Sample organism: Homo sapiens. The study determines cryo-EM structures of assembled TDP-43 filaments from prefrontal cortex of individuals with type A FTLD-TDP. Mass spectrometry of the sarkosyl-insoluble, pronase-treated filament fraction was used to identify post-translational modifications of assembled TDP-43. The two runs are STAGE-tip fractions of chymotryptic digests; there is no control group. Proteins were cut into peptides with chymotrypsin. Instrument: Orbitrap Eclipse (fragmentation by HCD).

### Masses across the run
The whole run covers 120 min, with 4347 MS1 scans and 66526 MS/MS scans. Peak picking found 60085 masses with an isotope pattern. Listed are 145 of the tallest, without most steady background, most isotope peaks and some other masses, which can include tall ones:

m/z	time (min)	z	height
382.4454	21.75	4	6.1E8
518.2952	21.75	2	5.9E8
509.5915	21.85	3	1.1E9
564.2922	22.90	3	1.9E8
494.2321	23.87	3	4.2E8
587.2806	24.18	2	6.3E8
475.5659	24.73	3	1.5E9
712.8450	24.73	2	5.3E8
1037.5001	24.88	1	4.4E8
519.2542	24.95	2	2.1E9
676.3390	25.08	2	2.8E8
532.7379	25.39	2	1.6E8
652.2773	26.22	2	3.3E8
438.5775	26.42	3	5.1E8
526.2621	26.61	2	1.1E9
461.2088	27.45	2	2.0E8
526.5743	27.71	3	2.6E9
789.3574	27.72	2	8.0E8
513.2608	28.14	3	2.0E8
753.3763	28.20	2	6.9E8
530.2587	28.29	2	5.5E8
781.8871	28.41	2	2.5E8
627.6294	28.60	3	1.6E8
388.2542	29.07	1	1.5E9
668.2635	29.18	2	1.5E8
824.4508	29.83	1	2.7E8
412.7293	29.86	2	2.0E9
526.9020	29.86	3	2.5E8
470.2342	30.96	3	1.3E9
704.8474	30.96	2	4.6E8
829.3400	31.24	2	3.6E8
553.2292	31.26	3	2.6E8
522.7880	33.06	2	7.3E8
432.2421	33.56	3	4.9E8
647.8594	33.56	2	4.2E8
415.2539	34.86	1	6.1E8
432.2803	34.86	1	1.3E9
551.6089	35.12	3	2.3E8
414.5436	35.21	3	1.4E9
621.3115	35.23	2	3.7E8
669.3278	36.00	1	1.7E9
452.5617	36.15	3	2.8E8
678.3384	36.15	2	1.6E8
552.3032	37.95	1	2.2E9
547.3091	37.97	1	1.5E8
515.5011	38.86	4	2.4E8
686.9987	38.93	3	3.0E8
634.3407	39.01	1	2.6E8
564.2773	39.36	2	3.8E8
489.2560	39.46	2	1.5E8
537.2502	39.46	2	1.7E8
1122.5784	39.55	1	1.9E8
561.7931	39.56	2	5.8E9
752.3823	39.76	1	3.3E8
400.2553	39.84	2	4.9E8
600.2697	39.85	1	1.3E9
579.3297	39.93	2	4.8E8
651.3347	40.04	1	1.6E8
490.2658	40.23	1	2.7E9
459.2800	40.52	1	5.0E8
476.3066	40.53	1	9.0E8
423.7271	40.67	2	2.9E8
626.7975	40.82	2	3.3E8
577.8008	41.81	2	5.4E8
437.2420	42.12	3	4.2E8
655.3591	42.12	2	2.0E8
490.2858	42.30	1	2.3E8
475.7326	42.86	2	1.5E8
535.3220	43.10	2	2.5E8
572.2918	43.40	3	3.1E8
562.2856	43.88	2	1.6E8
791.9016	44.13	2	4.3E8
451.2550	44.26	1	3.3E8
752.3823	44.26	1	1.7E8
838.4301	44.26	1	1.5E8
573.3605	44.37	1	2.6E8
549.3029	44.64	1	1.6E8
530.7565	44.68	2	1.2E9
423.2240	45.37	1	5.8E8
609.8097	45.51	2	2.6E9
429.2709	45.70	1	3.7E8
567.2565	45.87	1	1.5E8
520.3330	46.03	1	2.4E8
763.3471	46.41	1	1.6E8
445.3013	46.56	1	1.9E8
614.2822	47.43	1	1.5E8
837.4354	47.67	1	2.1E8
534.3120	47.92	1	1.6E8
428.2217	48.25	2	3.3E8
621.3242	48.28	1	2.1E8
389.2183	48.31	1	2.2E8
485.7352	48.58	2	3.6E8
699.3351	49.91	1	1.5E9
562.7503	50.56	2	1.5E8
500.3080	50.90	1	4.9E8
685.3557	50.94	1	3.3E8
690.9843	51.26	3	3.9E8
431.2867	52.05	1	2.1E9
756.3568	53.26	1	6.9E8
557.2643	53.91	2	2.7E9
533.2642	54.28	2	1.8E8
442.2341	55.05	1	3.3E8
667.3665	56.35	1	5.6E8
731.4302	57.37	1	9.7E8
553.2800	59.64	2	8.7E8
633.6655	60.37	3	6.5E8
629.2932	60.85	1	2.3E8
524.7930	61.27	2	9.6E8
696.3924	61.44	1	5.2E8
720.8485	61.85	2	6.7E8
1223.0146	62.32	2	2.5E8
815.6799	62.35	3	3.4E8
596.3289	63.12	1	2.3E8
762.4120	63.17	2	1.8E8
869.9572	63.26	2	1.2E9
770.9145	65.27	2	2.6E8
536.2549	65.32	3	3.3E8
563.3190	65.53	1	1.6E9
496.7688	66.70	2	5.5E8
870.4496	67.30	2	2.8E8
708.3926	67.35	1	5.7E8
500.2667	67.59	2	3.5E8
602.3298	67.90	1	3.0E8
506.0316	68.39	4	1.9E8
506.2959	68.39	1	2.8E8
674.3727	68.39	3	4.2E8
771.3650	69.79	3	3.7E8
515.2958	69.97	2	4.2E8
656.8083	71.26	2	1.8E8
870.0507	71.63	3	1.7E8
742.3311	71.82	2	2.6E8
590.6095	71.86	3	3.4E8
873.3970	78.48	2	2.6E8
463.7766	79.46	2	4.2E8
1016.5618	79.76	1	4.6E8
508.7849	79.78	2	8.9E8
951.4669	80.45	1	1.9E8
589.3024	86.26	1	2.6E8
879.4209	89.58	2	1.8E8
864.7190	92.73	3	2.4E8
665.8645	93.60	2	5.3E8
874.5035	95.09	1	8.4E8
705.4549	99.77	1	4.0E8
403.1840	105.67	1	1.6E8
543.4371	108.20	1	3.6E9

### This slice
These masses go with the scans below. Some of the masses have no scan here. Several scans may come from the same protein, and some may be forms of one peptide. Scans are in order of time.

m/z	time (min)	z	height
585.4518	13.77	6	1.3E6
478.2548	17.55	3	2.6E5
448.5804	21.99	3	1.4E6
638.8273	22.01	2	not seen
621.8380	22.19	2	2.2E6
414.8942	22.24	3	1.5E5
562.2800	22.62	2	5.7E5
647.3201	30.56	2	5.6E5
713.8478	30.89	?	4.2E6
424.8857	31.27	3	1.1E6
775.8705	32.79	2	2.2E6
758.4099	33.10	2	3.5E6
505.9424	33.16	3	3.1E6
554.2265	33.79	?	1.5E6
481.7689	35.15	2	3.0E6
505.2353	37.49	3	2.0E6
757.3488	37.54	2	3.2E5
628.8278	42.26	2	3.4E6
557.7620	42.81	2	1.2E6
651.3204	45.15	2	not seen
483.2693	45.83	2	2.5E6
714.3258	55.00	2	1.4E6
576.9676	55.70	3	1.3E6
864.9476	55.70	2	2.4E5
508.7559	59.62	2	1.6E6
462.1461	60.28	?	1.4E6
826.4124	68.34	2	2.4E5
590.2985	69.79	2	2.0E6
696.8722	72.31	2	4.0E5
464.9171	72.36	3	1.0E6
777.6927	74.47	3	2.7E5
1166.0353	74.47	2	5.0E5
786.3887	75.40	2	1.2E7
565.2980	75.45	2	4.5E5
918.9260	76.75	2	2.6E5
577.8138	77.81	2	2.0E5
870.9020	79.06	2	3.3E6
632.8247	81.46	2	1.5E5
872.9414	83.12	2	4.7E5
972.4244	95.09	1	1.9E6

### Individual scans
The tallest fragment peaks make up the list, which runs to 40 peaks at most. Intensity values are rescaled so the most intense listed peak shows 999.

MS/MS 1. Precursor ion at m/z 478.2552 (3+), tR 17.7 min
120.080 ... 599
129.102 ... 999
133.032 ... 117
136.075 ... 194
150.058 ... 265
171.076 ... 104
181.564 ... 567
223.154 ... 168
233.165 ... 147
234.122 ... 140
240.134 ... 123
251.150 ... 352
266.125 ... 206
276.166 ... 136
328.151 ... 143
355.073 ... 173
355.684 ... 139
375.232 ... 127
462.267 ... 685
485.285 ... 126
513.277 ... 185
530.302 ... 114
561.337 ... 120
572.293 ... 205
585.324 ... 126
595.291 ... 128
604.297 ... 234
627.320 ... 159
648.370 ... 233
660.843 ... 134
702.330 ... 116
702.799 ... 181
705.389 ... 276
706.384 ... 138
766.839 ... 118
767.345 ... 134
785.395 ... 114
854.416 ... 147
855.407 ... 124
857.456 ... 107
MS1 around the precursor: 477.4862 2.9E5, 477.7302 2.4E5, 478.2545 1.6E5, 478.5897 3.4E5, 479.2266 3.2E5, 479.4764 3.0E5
Peaks accounted for:
276.17 → y2
375.23 → y3
462.27 → y4
561.34 → y5
648.37 → y6
705.39 → y7
513.28 → b4
627.32 → b5
785.40 → b7
355.68 → b6-H2O++
854.42 → b8-H2O
485.29 → a4
Possible sequences:
- RINENTGSVSVTR (very strong)

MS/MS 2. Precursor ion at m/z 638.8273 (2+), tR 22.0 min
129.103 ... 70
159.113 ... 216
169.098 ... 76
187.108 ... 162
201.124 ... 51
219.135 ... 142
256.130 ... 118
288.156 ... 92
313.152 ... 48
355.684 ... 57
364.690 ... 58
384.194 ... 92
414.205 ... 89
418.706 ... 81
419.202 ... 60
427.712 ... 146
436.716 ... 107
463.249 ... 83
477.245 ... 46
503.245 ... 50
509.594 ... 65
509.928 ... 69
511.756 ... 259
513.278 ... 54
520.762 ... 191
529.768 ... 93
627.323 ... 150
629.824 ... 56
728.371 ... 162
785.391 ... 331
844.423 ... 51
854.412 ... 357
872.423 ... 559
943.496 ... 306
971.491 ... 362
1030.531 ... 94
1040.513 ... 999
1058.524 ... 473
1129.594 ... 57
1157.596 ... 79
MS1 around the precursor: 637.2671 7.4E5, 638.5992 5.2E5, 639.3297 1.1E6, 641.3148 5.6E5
Compared with scan 1, this peptide measures about 156.10 Da lighter. Shared peaks include that scan's b4, b5 and b7. Moved by the same mass: that scan's y3 to 219.14 (y2 here).
Peaks accounted for:
219.14 → y2
513.28 → b4
627.32 → b5
728.37 → b6
364.69 → b6++
785.39 → b7
872.42 → b8
436.72 → b8++
971.49 → b9
1058.52 → b10
529.77 → b10++
1157.60 → b11
201.12 → y2-H2O
288.16 → y3-H2O
355.68 → b6-H2O++
384.19 → b7-H2O++
854.41 → b8-H2O
427.71 → b8-H2O++
477.25 → b9-H2O++
1040.51 → b10-H2O
520.76 → b10-H2O++
943.50 → a9
1030.53 → a10
1129.59 → a11
629.82 → prec-H2O++
159.11 → SV-CO internal
169.10 → SV-H2O internal
187.11 → SV internal
Possible sequences:
- RINENTGSVSVT (very strong)

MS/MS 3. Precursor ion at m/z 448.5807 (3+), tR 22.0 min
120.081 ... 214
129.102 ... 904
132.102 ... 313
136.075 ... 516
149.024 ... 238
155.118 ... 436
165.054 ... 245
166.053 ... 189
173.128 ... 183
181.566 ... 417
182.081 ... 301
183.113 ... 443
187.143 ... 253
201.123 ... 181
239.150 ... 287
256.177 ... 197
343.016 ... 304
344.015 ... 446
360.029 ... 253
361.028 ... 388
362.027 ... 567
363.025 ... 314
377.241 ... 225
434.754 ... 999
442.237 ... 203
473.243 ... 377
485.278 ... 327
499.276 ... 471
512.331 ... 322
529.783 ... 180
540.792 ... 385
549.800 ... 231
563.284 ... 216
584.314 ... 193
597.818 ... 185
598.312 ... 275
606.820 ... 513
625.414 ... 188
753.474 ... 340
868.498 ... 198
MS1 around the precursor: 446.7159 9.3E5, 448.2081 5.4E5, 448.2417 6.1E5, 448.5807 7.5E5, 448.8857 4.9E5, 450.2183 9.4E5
Peaks accounted for:
132.10 → y1
256.18 → b2
512.33 → b4
625.41 → b5
753.47 → b6
377.24 → b6++
868.50 → b7
434.75 → b7++
499.28 → b8++
549.80 → b9++
606.82 → b10++
239.15 → b2-NH3
120.08 → b2-NH3++
540.79 → b9-H2O++
597.82 → b10-H2O++
598.31 → b10-NH3++
Possible sequences:
- VRQKLQDETNL (very strong)

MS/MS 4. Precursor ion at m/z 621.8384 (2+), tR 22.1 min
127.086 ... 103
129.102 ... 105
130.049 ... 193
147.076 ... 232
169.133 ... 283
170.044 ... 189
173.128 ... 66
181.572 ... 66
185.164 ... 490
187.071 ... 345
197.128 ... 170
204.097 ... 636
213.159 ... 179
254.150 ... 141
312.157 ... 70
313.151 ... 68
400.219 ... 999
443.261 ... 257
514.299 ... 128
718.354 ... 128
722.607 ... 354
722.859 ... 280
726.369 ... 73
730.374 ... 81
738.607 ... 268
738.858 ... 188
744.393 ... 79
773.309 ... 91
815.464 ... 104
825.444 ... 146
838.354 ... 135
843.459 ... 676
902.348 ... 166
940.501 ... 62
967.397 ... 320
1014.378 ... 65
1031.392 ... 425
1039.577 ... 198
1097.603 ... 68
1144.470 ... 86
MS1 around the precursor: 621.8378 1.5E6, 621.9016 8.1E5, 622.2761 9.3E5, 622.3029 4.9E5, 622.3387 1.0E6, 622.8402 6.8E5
Peaks accounted for:
147.08 → y1
204.10 → y2
400.22 → y4
744.39 → b8
843.46 → b9
940.50 → b10
1039.58 → b11
130.05 → y1-NH3
187.07 → y2-NH3
312.16 → b3-H2O
726.37 → b8-H2O
825.44 → b9-H2O
173.13 → a2
815.46 → a9
169.13 → VP-CO internal
197.13 → VP internal
254.15 → GVP internal
Possible sequences:
- ISEAKGTGVPVGQ (strong)

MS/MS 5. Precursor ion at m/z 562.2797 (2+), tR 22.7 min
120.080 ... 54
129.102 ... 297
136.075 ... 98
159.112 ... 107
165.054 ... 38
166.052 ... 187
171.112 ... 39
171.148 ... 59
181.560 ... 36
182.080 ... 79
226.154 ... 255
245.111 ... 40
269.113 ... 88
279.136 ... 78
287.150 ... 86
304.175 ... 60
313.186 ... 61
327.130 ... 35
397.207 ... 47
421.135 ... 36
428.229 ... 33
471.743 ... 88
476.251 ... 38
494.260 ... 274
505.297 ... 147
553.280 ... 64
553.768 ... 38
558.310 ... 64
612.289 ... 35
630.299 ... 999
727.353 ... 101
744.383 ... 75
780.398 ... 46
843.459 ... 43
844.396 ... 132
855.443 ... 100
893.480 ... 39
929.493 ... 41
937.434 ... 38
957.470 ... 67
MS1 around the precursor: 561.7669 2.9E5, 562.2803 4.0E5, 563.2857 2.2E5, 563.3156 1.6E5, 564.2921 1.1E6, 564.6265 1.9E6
Peaks accounted for:
182.08 → y1
269.11 → y2
397.21 → y3
494.26 → y4
304.18 → b2
630.30 → b5
727.35 → b6
855.44 → b7
428.23 → b7++
471.74 → b8++
476.25 → y4-H2O
287.15 → b2-NH3
612.29 → b5-H2O
553.28 → prec-H2O++
553.77 → prec-NH3++
226.15 → PK internal
313.19 → PKS internal
327.13 → PND internal
120.08 → Imm-F
136.08 → Imm-Y
Possible sequences:
- FRPNDPKSY (very strong)

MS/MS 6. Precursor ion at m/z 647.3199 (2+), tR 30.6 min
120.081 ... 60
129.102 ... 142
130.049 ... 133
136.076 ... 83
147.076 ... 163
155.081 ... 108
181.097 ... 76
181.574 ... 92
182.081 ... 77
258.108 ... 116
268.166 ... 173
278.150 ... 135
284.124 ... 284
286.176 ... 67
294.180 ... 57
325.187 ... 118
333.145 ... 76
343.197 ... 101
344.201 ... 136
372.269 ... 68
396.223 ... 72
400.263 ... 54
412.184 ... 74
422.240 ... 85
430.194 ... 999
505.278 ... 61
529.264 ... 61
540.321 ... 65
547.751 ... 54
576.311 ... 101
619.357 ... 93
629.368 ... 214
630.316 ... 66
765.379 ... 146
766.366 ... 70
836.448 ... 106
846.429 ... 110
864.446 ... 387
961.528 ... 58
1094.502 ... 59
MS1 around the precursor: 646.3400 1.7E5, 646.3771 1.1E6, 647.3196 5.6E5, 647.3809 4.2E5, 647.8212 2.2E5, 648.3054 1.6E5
Peaks accounted for:
147.08 → y1
333.15 → y3
430.19 → y4
529.26 → y5
765.38 → b7
864.45 → b8
130.05 → y1-NH3
258.11 → y2-H2O
412.18 → y4-H2O
846.43 → b8-H2O
836.45 → a8
155.08 → PG internal
284.12 → PGE internal
136.08 → Imm-Y
Possible sequences:
- KYDGSTIVPGEQ (strong)

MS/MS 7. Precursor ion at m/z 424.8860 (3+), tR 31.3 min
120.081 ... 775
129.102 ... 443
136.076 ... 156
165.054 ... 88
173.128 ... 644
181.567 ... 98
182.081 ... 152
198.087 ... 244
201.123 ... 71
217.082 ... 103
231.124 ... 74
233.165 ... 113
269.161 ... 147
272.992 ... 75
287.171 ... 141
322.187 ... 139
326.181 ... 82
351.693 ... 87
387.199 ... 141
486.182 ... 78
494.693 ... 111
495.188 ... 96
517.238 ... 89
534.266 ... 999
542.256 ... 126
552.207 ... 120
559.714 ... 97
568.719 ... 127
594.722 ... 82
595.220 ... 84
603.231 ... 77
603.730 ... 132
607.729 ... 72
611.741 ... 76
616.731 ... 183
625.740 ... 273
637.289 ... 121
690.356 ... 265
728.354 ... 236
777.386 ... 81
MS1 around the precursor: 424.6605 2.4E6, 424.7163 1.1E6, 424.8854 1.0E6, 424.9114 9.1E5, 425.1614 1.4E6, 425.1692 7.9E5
Peaks accounted for:
269.16 → y2
326.18 → y3
542.26 → y5
728.35 → y7
201.12 → b2
173.13 → a2
Possible sequences:
- SLDTKSVSEGHL (strong)

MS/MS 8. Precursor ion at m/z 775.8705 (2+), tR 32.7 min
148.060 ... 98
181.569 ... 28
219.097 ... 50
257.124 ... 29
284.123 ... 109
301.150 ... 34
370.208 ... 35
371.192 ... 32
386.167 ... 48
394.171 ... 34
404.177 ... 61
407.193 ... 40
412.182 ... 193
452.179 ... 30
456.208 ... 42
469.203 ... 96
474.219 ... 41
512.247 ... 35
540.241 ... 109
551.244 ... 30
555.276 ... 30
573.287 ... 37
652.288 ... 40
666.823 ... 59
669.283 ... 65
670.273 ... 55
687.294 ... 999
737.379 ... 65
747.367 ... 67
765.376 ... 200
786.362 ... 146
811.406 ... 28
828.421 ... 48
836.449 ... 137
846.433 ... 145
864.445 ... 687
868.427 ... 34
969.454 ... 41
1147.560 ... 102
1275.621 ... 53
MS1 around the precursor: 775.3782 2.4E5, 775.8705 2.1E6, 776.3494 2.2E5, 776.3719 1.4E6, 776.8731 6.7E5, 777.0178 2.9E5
Compared with scan 6, this peptide measures about 257.10 Da heavier. Shared peaks include scan 6's b7 and b8. Moved by the same mass: that scan's y1 to 404.18 (y4 here), y4 to 687.29 (y7 here), y5 to 786.36 (y8 here).
Peaks accounted for:
148.06 → y1
219.10 → y2
404.18 → y4
687.29 → y7
786.36 → y8
407.19 → b3
551.24 → b5
652.29 → b6
765.38 → b7
864.45 → b8
1147.56 → b11
1275.62 → b12
666.82 → b13++
386.17 → y4-H2O
669.28 → y7-H2O
670.27 → y7-NH3
747.37 → b7-H2O
846.43 → b8-H2O
737.38 → a7
836.45 → a8
257.12 → QGA internal
284.12 → PGE internal
412.18 → PGEQ internal
469.20 → PGEQG internal
540.24 → PGEQGA internal
Possible sequences:
- KYDGSTIVPGEQGAE (very strong)

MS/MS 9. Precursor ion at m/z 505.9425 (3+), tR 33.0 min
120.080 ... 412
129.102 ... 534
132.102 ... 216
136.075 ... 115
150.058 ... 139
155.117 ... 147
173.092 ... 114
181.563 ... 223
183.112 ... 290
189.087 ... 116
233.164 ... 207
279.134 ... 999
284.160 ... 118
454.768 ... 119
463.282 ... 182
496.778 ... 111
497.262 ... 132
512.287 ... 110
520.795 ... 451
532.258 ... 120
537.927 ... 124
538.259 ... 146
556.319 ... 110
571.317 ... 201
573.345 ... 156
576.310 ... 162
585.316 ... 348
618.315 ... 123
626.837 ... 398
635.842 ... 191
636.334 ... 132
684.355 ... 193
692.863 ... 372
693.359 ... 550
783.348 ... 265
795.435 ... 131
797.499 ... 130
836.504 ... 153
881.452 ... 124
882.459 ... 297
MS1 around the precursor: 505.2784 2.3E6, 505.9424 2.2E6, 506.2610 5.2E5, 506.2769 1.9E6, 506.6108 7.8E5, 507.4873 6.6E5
Against scan 3, the neutral mass is about 172.09 Da heavier. Recurring here: scan 3's y1. Shifted by that mass, divided by the ion's charge: scan 3's b5 to 797.50 (b7 here), b6++ to 463.28 (b8++ here), b7++ to 520.80 (b9++ here), b8++ to 585.32 (b10++ here), b9++ to 635.84 (b11++ here).
Peaks accounted for:
132.10 → y1
173.09 → b2
556.32 → b5
797.50 → b7
463.28 → b8++
520.80 → b9++
585.32 → b10++
635.84 → b11++
692.86 → b12++
454.77 → b8-NH3++
576.31 → b10-H2O++
626.84 → b11-H2O++
693.36 → b12++ isotope
Possible sequences:
- ATVRQKLQDETNL (very strong)

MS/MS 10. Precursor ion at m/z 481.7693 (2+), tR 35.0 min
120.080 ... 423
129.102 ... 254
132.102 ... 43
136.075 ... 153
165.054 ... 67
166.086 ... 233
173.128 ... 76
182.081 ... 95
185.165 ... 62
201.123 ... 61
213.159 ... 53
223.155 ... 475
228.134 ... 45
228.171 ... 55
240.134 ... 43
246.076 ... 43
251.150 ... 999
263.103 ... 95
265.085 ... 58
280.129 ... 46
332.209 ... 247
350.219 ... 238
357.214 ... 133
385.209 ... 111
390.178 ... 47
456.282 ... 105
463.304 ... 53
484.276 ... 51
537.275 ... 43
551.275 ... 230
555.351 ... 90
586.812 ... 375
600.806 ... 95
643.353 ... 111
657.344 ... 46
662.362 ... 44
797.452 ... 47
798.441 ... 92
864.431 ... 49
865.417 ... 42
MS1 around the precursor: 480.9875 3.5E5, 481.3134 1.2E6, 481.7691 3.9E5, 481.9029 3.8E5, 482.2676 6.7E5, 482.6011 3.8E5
Peaks accounted for:
166.09 → y1
280.13 → y2
228.17 → b2
357.21 → b3
456.28 → b4
555.35 → b5
797.45 → b7
263.10 → y2-NH3
390.18 → y3-H2O
120.08 → Imm-F
Possible sequences:
- VKEVVQNF (strong)

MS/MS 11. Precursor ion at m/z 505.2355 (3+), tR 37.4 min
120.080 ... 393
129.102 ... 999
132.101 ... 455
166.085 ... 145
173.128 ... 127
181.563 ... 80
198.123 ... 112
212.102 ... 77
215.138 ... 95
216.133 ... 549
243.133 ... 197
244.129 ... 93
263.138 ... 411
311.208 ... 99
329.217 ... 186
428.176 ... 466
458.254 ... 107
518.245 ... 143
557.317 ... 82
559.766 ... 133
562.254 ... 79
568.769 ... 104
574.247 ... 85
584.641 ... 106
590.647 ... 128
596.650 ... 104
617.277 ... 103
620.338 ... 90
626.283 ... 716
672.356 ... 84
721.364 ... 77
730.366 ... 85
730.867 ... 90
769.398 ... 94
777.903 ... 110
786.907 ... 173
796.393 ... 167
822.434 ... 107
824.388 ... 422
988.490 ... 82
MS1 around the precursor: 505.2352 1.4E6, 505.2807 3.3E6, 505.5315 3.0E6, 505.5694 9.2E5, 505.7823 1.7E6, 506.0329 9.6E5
Peaks accounted for:
166.09 → y1
263.14 → y2
574.25 → b6
824.39 → b8
518.25 → b10++
568.77 → b11++
626.28 → b12++
559.77 → b11-H2O++
617.28 → b12-H2O++
796.39 → a8
428.18 → PNTD internal
120.08 → Imm-F
Possible sequences:
- GASDKDLHPNTDPF (strong)

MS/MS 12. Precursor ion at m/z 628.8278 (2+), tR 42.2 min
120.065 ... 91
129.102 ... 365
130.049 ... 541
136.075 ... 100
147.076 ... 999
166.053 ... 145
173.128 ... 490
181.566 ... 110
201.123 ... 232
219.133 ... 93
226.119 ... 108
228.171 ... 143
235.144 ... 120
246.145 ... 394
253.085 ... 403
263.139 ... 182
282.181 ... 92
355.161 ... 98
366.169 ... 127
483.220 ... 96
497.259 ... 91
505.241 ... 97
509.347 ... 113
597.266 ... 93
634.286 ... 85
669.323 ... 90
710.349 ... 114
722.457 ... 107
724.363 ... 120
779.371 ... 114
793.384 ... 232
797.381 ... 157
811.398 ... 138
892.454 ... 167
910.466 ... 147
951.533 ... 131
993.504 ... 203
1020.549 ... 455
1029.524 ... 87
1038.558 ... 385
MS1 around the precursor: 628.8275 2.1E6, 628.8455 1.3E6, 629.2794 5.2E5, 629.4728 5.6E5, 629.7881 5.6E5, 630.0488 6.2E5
Peaks accounted for:
147.08 → y1
246.15 → y2
201.12 → b2
669.32 → b7
797.38 → b8
910.47 → b9
130.05 → y1-NH3
779.37 → b8-H2O
892.45 → b9-H2O
993.50 → b10-H2O
173.13 → a2
226.12 → PQ internal
355.16 → PQE internal
483.22 → PQEQ internal
Possible sequences:
- SIGGPQEQITVQ (very strong)

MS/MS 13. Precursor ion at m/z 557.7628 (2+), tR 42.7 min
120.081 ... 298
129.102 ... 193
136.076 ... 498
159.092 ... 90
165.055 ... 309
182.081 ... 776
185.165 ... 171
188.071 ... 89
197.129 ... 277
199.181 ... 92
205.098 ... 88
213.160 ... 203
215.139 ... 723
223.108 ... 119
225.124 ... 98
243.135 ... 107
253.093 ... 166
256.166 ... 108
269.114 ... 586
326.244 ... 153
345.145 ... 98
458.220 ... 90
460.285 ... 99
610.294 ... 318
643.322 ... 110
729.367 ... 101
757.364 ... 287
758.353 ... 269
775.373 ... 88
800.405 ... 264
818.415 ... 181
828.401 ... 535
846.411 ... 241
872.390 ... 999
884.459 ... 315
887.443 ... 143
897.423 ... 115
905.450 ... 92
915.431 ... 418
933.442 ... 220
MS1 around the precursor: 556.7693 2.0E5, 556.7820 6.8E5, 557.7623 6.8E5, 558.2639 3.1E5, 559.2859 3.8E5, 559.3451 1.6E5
Peaks accounted for:
182.08 → y1
269.11 → y2
643.32 → y5
758.35 → y6
872.39 → y7
243.14 → b2
775.37 → b6
846.41 → b7
933.44 → b8
225.12 → b2-H2O
610.29 → b5-H2O
757.36 → b6-H2O
828.40 → b7-H2O
915.43 → b8-H2O
458.22 → b8-H2O++
215.14 → a2
818.42 → a7
905.45 → a8
120.08 → Imm-F
136.08 → Imm-Y
Possible sequences:
- ELNDRFASY (very strong)

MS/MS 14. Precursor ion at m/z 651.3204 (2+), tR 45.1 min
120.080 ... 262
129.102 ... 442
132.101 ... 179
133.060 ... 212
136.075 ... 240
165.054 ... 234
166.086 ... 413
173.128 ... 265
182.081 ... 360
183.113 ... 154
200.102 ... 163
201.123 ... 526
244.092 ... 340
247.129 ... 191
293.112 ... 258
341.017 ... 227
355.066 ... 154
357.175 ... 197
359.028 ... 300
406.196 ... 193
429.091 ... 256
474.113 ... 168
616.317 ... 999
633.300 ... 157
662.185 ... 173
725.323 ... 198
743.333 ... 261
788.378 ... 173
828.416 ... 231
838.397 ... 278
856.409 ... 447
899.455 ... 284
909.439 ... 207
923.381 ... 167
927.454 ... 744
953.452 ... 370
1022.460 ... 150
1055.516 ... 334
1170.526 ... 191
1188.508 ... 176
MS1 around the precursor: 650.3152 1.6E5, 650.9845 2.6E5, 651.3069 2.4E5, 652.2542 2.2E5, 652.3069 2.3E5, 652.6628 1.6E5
Peaks accounted for:
132.10 → y1
247.13 → y2
788.38 → y7
743.33 → b6
856.41 → b7
927.45 → b8
1055.52 → b9
1170.53 → b10
357.18 → y3-H2O
725.32 → b6-H2O
838.40 → b7-H2O
909.44 → b8-H2O
201.12 → a2
828.42 → a7
899.46 → a8
Possible sequences:
- EVERDNLAQDL (very strong)

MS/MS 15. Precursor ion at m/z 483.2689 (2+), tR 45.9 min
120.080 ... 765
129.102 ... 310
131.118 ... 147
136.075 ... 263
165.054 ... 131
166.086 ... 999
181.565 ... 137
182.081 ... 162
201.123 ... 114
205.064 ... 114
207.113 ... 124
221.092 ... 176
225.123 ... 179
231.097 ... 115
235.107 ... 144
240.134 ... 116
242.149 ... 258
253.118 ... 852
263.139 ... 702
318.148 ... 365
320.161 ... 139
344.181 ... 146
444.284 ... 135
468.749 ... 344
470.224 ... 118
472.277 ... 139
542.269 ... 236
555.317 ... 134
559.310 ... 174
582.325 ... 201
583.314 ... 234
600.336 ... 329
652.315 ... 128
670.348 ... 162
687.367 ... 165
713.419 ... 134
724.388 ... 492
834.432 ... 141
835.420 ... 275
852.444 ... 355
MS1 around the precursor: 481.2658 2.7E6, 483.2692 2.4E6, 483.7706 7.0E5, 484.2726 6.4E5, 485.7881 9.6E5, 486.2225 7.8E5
Peaks accounted for:
166.09 → y1
253.12 → y2
724.39 → y6
852.44 → y7
242.15 → b2
600.34 → b5
713.42 → b6
235.11 → y2-H2O
834.43 → y7-H2O
835.42 → y7-NH3
225.12 → b2-NH3
582.33 → b5-H2O
583.31 → b5-NH3
201.12 → IS internal
231.10 → TE internal
344.18 → TEI internal
472.28 → KTEI internal
120.08 → Imm-F
Possible sequences:
- IQKTEISF (very strong)

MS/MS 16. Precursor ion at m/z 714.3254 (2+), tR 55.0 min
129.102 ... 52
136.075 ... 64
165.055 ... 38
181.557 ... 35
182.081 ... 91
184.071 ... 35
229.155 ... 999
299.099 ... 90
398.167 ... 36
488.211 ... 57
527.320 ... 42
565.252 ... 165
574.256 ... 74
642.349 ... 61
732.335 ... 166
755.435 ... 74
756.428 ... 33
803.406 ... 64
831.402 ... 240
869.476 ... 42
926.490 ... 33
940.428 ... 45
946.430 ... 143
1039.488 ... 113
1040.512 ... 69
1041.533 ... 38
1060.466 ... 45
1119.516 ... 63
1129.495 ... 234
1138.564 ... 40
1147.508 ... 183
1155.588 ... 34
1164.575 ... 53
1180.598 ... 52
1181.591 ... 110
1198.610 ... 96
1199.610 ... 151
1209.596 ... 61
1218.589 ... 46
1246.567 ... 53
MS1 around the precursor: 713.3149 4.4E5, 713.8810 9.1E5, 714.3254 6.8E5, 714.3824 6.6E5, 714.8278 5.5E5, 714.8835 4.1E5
Peaks accounted for:
182.08 → y1
940.43 → y8
488.21 → b4
732.34 → b6
831.40 → b7
946.43 → b8
1060.47 → b9
1147.51 → b10
574.26 → b10++
1246.57 → b11
1129.50 → b10-H2O
565.25 → b10-H2O++
803.41 → a7
1119.52 → a10
136.08 → Imm-Y
Possible sequences:
- DRESPFVDNSVY (very strong)

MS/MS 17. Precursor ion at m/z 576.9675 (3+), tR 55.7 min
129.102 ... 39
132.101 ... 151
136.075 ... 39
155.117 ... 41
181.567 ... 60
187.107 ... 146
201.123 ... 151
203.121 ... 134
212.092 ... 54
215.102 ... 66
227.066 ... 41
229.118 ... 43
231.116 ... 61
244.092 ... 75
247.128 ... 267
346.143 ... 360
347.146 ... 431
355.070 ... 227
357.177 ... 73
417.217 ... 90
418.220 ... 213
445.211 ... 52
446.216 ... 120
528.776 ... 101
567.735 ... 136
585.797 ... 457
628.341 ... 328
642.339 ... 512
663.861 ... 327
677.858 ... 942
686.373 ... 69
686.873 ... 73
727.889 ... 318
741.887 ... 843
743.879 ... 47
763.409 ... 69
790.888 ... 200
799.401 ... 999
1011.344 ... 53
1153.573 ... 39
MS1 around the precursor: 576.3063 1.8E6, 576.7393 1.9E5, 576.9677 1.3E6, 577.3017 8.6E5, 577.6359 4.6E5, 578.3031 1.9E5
Peaks accounted for:
132.10 → y1
247.13 → y2
528.78 → b9++
585.80 → b10++
642.34 → b11++
677.86 → b12++
741.89 → b13++
799.40 → b14++
229.12 → y2-H2O
357.18 → y3-H2O
790.89 → b14-NH3++
244.09 → QD internal
Possible sequences:
- SARLEVERDNLAQDL (strong)

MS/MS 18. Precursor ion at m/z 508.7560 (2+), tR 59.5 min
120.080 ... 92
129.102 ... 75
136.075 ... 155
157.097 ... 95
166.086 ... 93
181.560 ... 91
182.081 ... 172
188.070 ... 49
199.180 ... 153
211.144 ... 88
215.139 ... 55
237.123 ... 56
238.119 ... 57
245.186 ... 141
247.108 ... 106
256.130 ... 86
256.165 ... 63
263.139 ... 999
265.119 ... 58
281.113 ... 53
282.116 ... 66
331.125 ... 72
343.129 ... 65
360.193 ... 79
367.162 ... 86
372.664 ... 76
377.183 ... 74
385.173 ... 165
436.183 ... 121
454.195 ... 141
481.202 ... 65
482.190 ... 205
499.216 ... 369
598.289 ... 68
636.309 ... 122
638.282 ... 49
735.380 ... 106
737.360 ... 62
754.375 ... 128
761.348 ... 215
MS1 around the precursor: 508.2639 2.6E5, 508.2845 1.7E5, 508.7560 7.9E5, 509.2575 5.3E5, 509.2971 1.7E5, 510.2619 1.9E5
Peaks accounted for:
166.09 → y1
263.14 → y2
377.18 → y3
761.35 → y7
157.10 → b2
256.17 → b3
754.38 → b8
129.10 → a2
238.12 → PAS-H2O internal
256.13 → PAS internal
331.13 → SEN internal
385.17 → PASE internal
499.22 → PASEN internal
120.08 → Imm-F
Possible sequences:
- VGVPASENPF (very strong)

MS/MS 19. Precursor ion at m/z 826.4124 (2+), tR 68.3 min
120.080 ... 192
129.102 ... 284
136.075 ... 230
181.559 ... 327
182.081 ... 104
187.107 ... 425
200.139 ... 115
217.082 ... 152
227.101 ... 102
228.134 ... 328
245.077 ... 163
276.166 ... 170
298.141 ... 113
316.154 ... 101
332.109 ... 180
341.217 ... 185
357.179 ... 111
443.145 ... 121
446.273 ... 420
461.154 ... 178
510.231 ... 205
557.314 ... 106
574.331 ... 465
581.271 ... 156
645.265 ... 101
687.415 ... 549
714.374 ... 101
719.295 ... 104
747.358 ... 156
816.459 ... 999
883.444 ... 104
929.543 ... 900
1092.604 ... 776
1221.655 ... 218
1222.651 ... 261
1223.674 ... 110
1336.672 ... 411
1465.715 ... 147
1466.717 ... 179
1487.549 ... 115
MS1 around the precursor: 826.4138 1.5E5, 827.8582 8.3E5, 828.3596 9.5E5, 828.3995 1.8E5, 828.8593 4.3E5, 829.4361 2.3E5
Peaks accounted for:
276.17 → y2
446.27 → y4
574.33 → y5
687.42 → y6
816.46 → y7
929.54 → y8
1092.60 → y9
1221.66 → y10
1336.67 → y11
1465.72 → y12
187.11 → b2
316.15 → b3
298.14 → b3-H2O
217.08 → SE internal
245.08 → ED internal
332.11 → SED internal
461.15 → SEDE internal
136.08 → Imm-Y
1222.65 → y10 isotope
1466.72 → y12 isotope
Possible sequences:
- VSEDEYLEIQGITR (very strong)

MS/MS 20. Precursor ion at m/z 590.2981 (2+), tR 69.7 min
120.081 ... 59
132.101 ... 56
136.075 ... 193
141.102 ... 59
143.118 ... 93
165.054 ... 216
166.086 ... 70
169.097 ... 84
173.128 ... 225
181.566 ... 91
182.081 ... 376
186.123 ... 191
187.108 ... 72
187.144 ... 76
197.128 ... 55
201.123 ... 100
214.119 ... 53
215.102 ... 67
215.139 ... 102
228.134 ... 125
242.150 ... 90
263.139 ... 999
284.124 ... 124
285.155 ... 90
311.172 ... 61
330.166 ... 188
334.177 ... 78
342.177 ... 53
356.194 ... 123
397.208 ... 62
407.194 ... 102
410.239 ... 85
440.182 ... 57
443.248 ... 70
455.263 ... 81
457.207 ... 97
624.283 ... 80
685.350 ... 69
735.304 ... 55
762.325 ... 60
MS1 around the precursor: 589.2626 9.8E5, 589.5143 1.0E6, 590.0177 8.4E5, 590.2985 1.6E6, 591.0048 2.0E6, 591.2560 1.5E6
Peaks accounted for:
182.08 → y1
201.12 → b2
330.17 → b3
443.25 → b4
685.35 → b6
263.14 → y2-H2O
173.13 → a2
342.18 → QNV internal
356.19 → IQN internal
455.26 → IQNV internal
457.21 → QNVD internal
136.08 → Imm-Y
Possible sequences:
- SIEIQNVDVY (very strong)

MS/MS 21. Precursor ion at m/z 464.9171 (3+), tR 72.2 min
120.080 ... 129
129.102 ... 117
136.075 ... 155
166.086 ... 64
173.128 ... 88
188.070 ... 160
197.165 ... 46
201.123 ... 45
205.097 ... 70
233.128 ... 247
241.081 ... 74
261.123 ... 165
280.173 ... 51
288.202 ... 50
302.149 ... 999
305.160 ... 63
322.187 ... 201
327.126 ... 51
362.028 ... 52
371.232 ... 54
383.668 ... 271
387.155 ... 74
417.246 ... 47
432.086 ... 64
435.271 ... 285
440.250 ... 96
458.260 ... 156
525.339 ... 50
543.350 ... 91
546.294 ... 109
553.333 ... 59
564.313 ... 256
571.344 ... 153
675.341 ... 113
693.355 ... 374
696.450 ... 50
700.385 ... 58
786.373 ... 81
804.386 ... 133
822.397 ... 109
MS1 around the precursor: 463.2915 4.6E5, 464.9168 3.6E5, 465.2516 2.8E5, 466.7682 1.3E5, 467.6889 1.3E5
Peaks accounted for:
166.09 → y1
322.19 → y2
435.27 → y3
564.31 → y4
693.36 → y5
822.40 → y6
371.23 → b3
458.26 → b4
571.34 → b5
700.39 → b6
305.16 → y2-NH3
675.34 → y5-H2O
804.39 → y6-H2O
440.25 → b4-H2O
553.33 → b5-H2O
543.35 → a5
173.13 → SL-CO internal
201.12 → SL internal
120.08 → Imm-F
Possible sequences:
- KIESLEEEIRF (very strong)

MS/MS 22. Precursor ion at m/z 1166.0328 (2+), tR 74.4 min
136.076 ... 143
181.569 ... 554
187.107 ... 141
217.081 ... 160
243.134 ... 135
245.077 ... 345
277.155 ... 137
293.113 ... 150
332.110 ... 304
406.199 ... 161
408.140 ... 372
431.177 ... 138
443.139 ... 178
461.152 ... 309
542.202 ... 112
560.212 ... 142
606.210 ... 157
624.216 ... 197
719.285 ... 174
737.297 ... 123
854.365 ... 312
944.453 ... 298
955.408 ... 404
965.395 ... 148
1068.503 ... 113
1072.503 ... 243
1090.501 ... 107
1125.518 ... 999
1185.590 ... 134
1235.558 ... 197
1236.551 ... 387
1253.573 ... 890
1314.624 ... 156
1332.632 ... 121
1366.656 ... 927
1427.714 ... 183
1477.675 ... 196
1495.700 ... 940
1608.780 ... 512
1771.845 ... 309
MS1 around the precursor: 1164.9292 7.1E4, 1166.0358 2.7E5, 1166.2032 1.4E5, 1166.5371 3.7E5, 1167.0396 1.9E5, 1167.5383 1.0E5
Against scan 19, this peptide measures about 679.24 Da heavier. Shared peaks include scan 19's b2. Moved by the same mass: scan 19's y2 to 955.41 (y8 here), y4 to 1125.52 (y10 here), y5 to 1253.57 (y11 here), y6 to 1366.66 (y12 here), y7 to 1495.70 (y13 here).
Peaks accounted for:
854.37 → y7
955.41 → y8
1068.50 → y9
1125.52 → y10
1253.57 → y11
1366.66 → y12
1495.70 → y13
1608.78 → y14
1771.85 → y15
187.11 → b2
431.18 → b4
560.21 → b5
1235.56 → y11-H2O
1236.55 → y11-NH3
1477.68 → y13-H2O
542.20 → b5-H2O
217.08 → SE internal
243.13 → LE internal
245.08 → ED internal
277.16 → YL internal
293.11 → EY internal
332.11 → SED internal
406.20 → EYL internal
408.14 → DEY internal
461.15 → SEDE internal
136.08 → Imm-Y
Possible sequences:
- VSEDEYLEIQGITREQSGDY (very strong)

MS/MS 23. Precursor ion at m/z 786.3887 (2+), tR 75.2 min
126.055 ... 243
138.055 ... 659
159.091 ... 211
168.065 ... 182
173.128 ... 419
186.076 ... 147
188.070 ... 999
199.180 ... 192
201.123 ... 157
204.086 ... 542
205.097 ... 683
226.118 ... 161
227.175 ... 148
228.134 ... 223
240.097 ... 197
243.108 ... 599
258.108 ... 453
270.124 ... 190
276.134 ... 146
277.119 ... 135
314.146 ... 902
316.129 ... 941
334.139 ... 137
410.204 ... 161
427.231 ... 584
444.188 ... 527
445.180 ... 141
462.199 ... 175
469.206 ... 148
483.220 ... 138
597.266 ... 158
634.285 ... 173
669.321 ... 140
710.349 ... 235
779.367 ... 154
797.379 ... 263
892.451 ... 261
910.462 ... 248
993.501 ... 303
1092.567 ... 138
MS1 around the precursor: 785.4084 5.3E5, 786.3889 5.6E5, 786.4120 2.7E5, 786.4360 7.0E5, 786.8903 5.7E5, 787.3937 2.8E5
Compared with scan 12, the neutral mass is about 315.12 Da heavier. Shared peaks include scan 12's b2, b7, b8 and b9. Moved by the same mass: that scan's y1 to 462.20 (y3 here).
Peaks accounted for:
205.10 → y1
334.14 → y2
462.20 → y3
201.12 → b2
669.32 → b7
797.38 → b8
910.46 → b9
316.13 → y2-H2O
444.19 → y3-H2O
779.37 → b8-H2O
892.45 → b9-H2O
993.50 → b10-H2O
1092.57 → b11-H2O
173.13 → a2
228.13 → IGG internal
483.22 → PQEQ internal
159.09 → Imm-W
Possible sequences:
- SIGGPQEQITVQEW (very strong)

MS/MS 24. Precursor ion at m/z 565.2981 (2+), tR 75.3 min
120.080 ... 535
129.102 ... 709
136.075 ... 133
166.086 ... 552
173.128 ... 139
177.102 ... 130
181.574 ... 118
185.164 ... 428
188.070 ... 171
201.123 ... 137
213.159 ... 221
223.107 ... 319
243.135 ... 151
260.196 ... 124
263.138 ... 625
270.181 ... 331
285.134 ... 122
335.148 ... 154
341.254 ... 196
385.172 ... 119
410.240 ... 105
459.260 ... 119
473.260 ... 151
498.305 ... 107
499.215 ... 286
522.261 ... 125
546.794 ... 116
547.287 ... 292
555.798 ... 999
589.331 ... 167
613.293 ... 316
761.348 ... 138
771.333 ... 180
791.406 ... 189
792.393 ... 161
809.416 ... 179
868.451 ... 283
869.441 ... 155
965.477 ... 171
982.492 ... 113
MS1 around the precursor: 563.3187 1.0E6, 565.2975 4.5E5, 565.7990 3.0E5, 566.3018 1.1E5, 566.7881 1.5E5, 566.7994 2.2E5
Against scan 18, the neutral mass is about 113.08 Da heavier. The peaks in common include that scan's y1, y2 and y7. Moved by the same mass: scan 18's b2 to 270.18 (b3 here).
Peaks accounted for:
166.09 → y1
263.14 → y2
761.35 → y7
213.16 → b2
270.18 → b3
185.16 → a2
385.17 → PASE internal
499.22 → PASEN internal
120.08 → Imm-F
Possible sequences:
- LVGVPASENPF (strong)

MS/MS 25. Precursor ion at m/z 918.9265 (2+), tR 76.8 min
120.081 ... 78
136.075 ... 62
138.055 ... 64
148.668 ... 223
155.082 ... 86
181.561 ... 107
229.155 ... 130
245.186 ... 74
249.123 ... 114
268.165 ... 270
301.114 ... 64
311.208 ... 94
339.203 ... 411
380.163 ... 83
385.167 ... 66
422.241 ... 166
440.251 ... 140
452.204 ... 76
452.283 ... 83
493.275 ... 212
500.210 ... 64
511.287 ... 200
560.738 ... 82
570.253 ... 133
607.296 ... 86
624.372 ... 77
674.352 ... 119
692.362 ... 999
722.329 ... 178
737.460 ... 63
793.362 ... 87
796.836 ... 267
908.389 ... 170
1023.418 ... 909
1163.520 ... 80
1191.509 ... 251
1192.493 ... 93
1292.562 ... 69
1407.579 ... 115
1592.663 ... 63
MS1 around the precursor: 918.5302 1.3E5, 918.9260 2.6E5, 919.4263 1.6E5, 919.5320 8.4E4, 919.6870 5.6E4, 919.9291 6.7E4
Peaks accounted for:
245.19 → y2
607.30 → b5
722.33 → b6
793.36 → b7
908.39 → b8
1023.42 → b9
560.74 → b10++
1191.51 → b11
1292.56 → b12
1407.58 → b13
1592.66 → b15
796.84 → b15++
1163.52 → a11
301.11 → DNA internal
570.25 → PATDNA internal
120.08 → Imm-F
Possible sequences:
- RMTAFDADDPATDNALL (very strong)

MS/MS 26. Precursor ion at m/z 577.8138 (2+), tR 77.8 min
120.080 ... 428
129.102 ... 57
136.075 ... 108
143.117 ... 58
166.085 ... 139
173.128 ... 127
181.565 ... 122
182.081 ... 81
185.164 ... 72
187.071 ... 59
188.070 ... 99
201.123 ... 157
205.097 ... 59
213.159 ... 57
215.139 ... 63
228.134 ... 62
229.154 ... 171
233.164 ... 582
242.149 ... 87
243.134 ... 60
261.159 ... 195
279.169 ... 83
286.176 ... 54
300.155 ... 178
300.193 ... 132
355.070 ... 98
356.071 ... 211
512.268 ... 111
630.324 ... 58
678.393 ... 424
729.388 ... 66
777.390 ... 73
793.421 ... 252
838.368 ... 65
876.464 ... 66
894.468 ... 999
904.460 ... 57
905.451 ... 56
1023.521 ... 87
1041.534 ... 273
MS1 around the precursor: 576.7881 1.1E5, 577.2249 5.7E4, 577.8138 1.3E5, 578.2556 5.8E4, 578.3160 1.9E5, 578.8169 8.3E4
Peaks accounted for:
166.09 → y1
678.39 → y6
793.42 → y7
894.47 → y8
1041.53 → y9
261.16 → b2
777.39 → b7
876.46 → y8-H2O
1023.52 → y9-H2O
512.27 → y9-H2O++
233.16 → a2
185.16 → IV-CO internal
213.16 → IV internal
120.08 → Imm-F
Possible sequences:
- IFTDGSRIVF (very strong)

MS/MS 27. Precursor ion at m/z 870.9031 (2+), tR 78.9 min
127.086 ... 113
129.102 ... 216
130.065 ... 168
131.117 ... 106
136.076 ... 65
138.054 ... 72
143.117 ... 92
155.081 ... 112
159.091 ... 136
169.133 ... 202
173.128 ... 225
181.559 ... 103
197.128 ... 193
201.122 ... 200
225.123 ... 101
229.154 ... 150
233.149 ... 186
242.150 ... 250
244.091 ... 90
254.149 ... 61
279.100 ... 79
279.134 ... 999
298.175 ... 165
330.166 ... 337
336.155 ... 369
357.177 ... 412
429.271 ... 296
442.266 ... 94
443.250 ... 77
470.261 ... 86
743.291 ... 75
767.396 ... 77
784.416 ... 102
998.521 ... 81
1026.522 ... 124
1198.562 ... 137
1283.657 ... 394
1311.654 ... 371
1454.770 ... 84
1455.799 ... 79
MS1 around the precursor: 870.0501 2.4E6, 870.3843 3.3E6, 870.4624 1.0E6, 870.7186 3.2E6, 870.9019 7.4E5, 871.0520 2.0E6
Against scan 20, the neutral mass is about 561.21 Da heavier. Shared peaks include scan 20's b2, b3 and b4. Moved by the same mass: that scan's y1 to 743.29 (y6 here).
Peaks accounted for:
279.13 → y2
336.16 → y3
743.29 → y6
201.12 → b2
330.17 → b3
443.25 → b4
784.42 → b7
998.52 → b9
767.40 → b7-NH3
173.13 → a2
136.08 → Imm-Y
Possible sequences:
- SIEIQNVDVYDEGPY (very strong)

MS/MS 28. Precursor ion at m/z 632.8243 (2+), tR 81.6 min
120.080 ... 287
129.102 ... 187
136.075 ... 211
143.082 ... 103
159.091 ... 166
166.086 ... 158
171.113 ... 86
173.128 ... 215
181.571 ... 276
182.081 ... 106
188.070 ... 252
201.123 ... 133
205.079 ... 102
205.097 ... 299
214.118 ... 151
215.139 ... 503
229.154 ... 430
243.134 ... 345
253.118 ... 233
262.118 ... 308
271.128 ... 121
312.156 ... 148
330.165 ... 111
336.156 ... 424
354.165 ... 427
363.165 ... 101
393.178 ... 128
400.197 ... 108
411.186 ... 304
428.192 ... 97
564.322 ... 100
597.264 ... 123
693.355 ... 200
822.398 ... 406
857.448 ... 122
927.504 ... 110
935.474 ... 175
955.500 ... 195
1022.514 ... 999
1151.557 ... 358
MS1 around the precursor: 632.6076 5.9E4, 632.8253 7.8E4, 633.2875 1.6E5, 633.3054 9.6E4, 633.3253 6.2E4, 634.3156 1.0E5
Relative to scan 21, this peptide measures about 128.10 Da lighter. The peaks in common include scan 21's y1, y5 and y6. Moved by the same mass: scan 21's b3 to 243.13 (b2 here), b4 to 330.17 (b3 here).
Peaks accounted for:
166.09 → y1
693.36 → y5
822.40 → y6
935.47 → y7
1022.51 → y8
1151.56 → y9
243.13 → b2
330.17 → b3
312.16 → b3-H2O
215.14 → a2
173.13 → SL-CO internal
201.12 → SL internal
120.08 → Imm-F
Possible sequences:
- IESLEEEIRF (very strong)

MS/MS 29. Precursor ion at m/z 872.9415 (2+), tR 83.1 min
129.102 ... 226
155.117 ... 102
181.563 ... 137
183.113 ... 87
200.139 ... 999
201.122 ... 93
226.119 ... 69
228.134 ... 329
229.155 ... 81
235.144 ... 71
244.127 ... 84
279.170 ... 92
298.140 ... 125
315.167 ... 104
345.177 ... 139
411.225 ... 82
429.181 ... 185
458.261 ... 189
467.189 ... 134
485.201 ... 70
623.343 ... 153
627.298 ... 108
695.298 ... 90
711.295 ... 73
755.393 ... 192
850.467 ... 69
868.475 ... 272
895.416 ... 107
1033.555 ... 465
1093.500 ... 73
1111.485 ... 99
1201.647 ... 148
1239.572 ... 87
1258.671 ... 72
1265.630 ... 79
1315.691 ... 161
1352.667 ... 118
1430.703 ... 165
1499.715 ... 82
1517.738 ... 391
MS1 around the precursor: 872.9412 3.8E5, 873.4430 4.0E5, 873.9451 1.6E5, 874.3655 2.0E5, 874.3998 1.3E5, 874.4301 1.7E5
Peaks accounted for:
279.17 → y2
623.34 → y5
1033.56 → y9
1201.65 → y11
1258.67 → y12
1315.69 → y13
1430.70 → y14
1517.74 → y15
228.13 → b2
315.17 → b3
298.14 → b3-NH3
695.30 → b8-NH3
200.14 → a2
183.11 → IS-H2O internal
201.12 → IS internal
226.12 → GPA internal
244.13 → DK internal
345.18 → TDK internal
411.23 → PEAI internal
458.26 → ITDK internal
627.30 → PEAITD internal
Possible sequences:
- NISN[Deamidated]GGPAPEAITDKIF (very strong)

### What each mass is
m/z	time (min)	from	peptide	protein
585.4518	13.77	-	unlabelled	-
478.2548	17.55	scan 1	RINENTGSVSVTR	CDH13
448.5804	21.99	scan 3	VRQKLQDETNL	GFAP
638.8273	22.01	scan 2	RINENTGSVSVT	CDH13
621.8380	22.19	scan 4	ISEAKGTGVPVGQ	NTM
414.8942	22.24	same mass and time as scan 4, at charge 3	ISEAKGTGVPVGQ	NTM
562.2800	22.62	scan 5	FRPNDPKSY	ATP1B1
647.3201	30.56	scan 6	KYDGSTIVPGEQ	COTL1
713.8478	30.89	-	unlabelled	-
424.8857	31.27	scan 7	SLDTKSVSEGHL	GFAP
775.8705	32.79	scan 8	KYDGSTIVPGEQGAE	COTL1
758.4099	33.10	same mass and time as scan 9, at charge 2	ATVRQKLQDETNL	GFAP
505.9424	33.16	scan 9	ATVRQKLQDETNL	GFAP
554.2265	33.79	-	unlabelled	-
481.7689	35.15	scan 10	VKEVVQNF	COTL1
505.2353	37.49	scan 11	GASDKDLHPNTDPF	CDH13
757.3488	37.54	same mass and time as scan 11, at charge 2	GASDKDLHPNTDPF	CDH13
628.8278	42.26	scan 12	SIGGPQEQITVQ	EPDR1
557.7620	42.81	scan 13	ELNDRFASY	GFAP
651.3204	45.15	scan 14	EVERDNLAQDL	GFAP
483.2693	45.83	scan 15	IQKTEISF	ATP1B1
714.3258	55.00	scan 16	DRESPFVDNSVY	CDH13
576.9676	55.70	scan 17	SARLEVERDNLAQDL	GFAP
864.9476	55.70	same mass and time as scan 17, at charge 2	SARLEVERDNLAQDL	GFAP
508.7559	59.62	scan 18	VGVPASENPF	GNG7
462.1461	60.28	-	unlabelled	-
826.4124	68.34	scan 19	VSEDEYLEIQGITR	NTM
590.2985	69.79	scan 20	SIEIQNVDVY	NTM
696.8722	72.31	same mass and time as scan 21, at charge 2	KIESLEEEIRF	GFAP
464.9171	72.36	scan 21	KIESLEEEIRF	GFAP
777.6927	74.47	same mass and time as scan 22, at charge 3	VSEDEYLEIQGITREQSGDY	NTM
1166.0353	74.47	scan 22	VSEDEYLEIQGITREQSGDY	NTM
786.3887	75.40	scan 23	SIGGPQEQITVQEW	EPDR1
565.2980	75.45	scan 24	LVGVPASENPF	GNG7
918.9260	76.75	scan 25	RMTAFDADDPATDNALL	CDH13
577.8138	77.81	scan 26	IFTDGSRIVF	PGM1
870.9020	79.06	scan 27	SIEIQNVDVYDEGPY	NTM
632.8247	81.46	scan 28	IESLEEEIRF	GFAP
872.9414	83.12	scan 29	NISN[Deamidated]GGPAPEAITDKIF	PGM1
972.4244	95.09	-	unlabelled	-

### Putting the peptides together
- Scans 1, 2, 11, 16 and 25: 5 peptides of Cadherin-13 (CDH13, P55290). These scans cover residues 189-201, 266-282, 540-551 and 605-618 of its 713 residues.
- Scans 3, 7, 9, 13, 14, 17, 21 and 28: 8 peptides of Glial fibrillary acidic protein (GFAP, P14136). These scans cover residues 75-83, 134-161, 189-199 and 393-404 of its 432 residues.
- Scans 4, 19, 20, 22 and 27: 5 peptides of Neurotrimin (NTM, Q9P121). These scans cover residues 99-113, 180-199 and 225-237 of its 344 residues.
- Scans 5 and 15: 2 peptides of Sodium/potassium-transporting ATPase subunit beta-1 (ATP1B1, P05026). These scans cover residues 83-98 of its 303 residues.
- Scans 6, 8 and 10: 3 peptides of Coactosin-like protein (COTL1, Q14019). These scans cover residues 30-44 and 101-108 of its 142 residues.
- Scans 12 and 23: 2 peptides of Mammalian ependymin-related protein 1 (EPDR1, Q9UM22). These scans cover residues 138-151 of its 224 residues.
- Scans 18 and 24: 2 peptides of Guanine nucleotide-binding protein G(I)/G(S)/G(O) subunit gamma-7 (GNG7, O60262). These scans cover residues 49-59 of its 68 residues.
- Scans 26 and 29: 2 peptides of Phosphoglucomutase-1 (PGM1, P36871). These scans cover residues 132-148 and 493-502 of its 562 residues.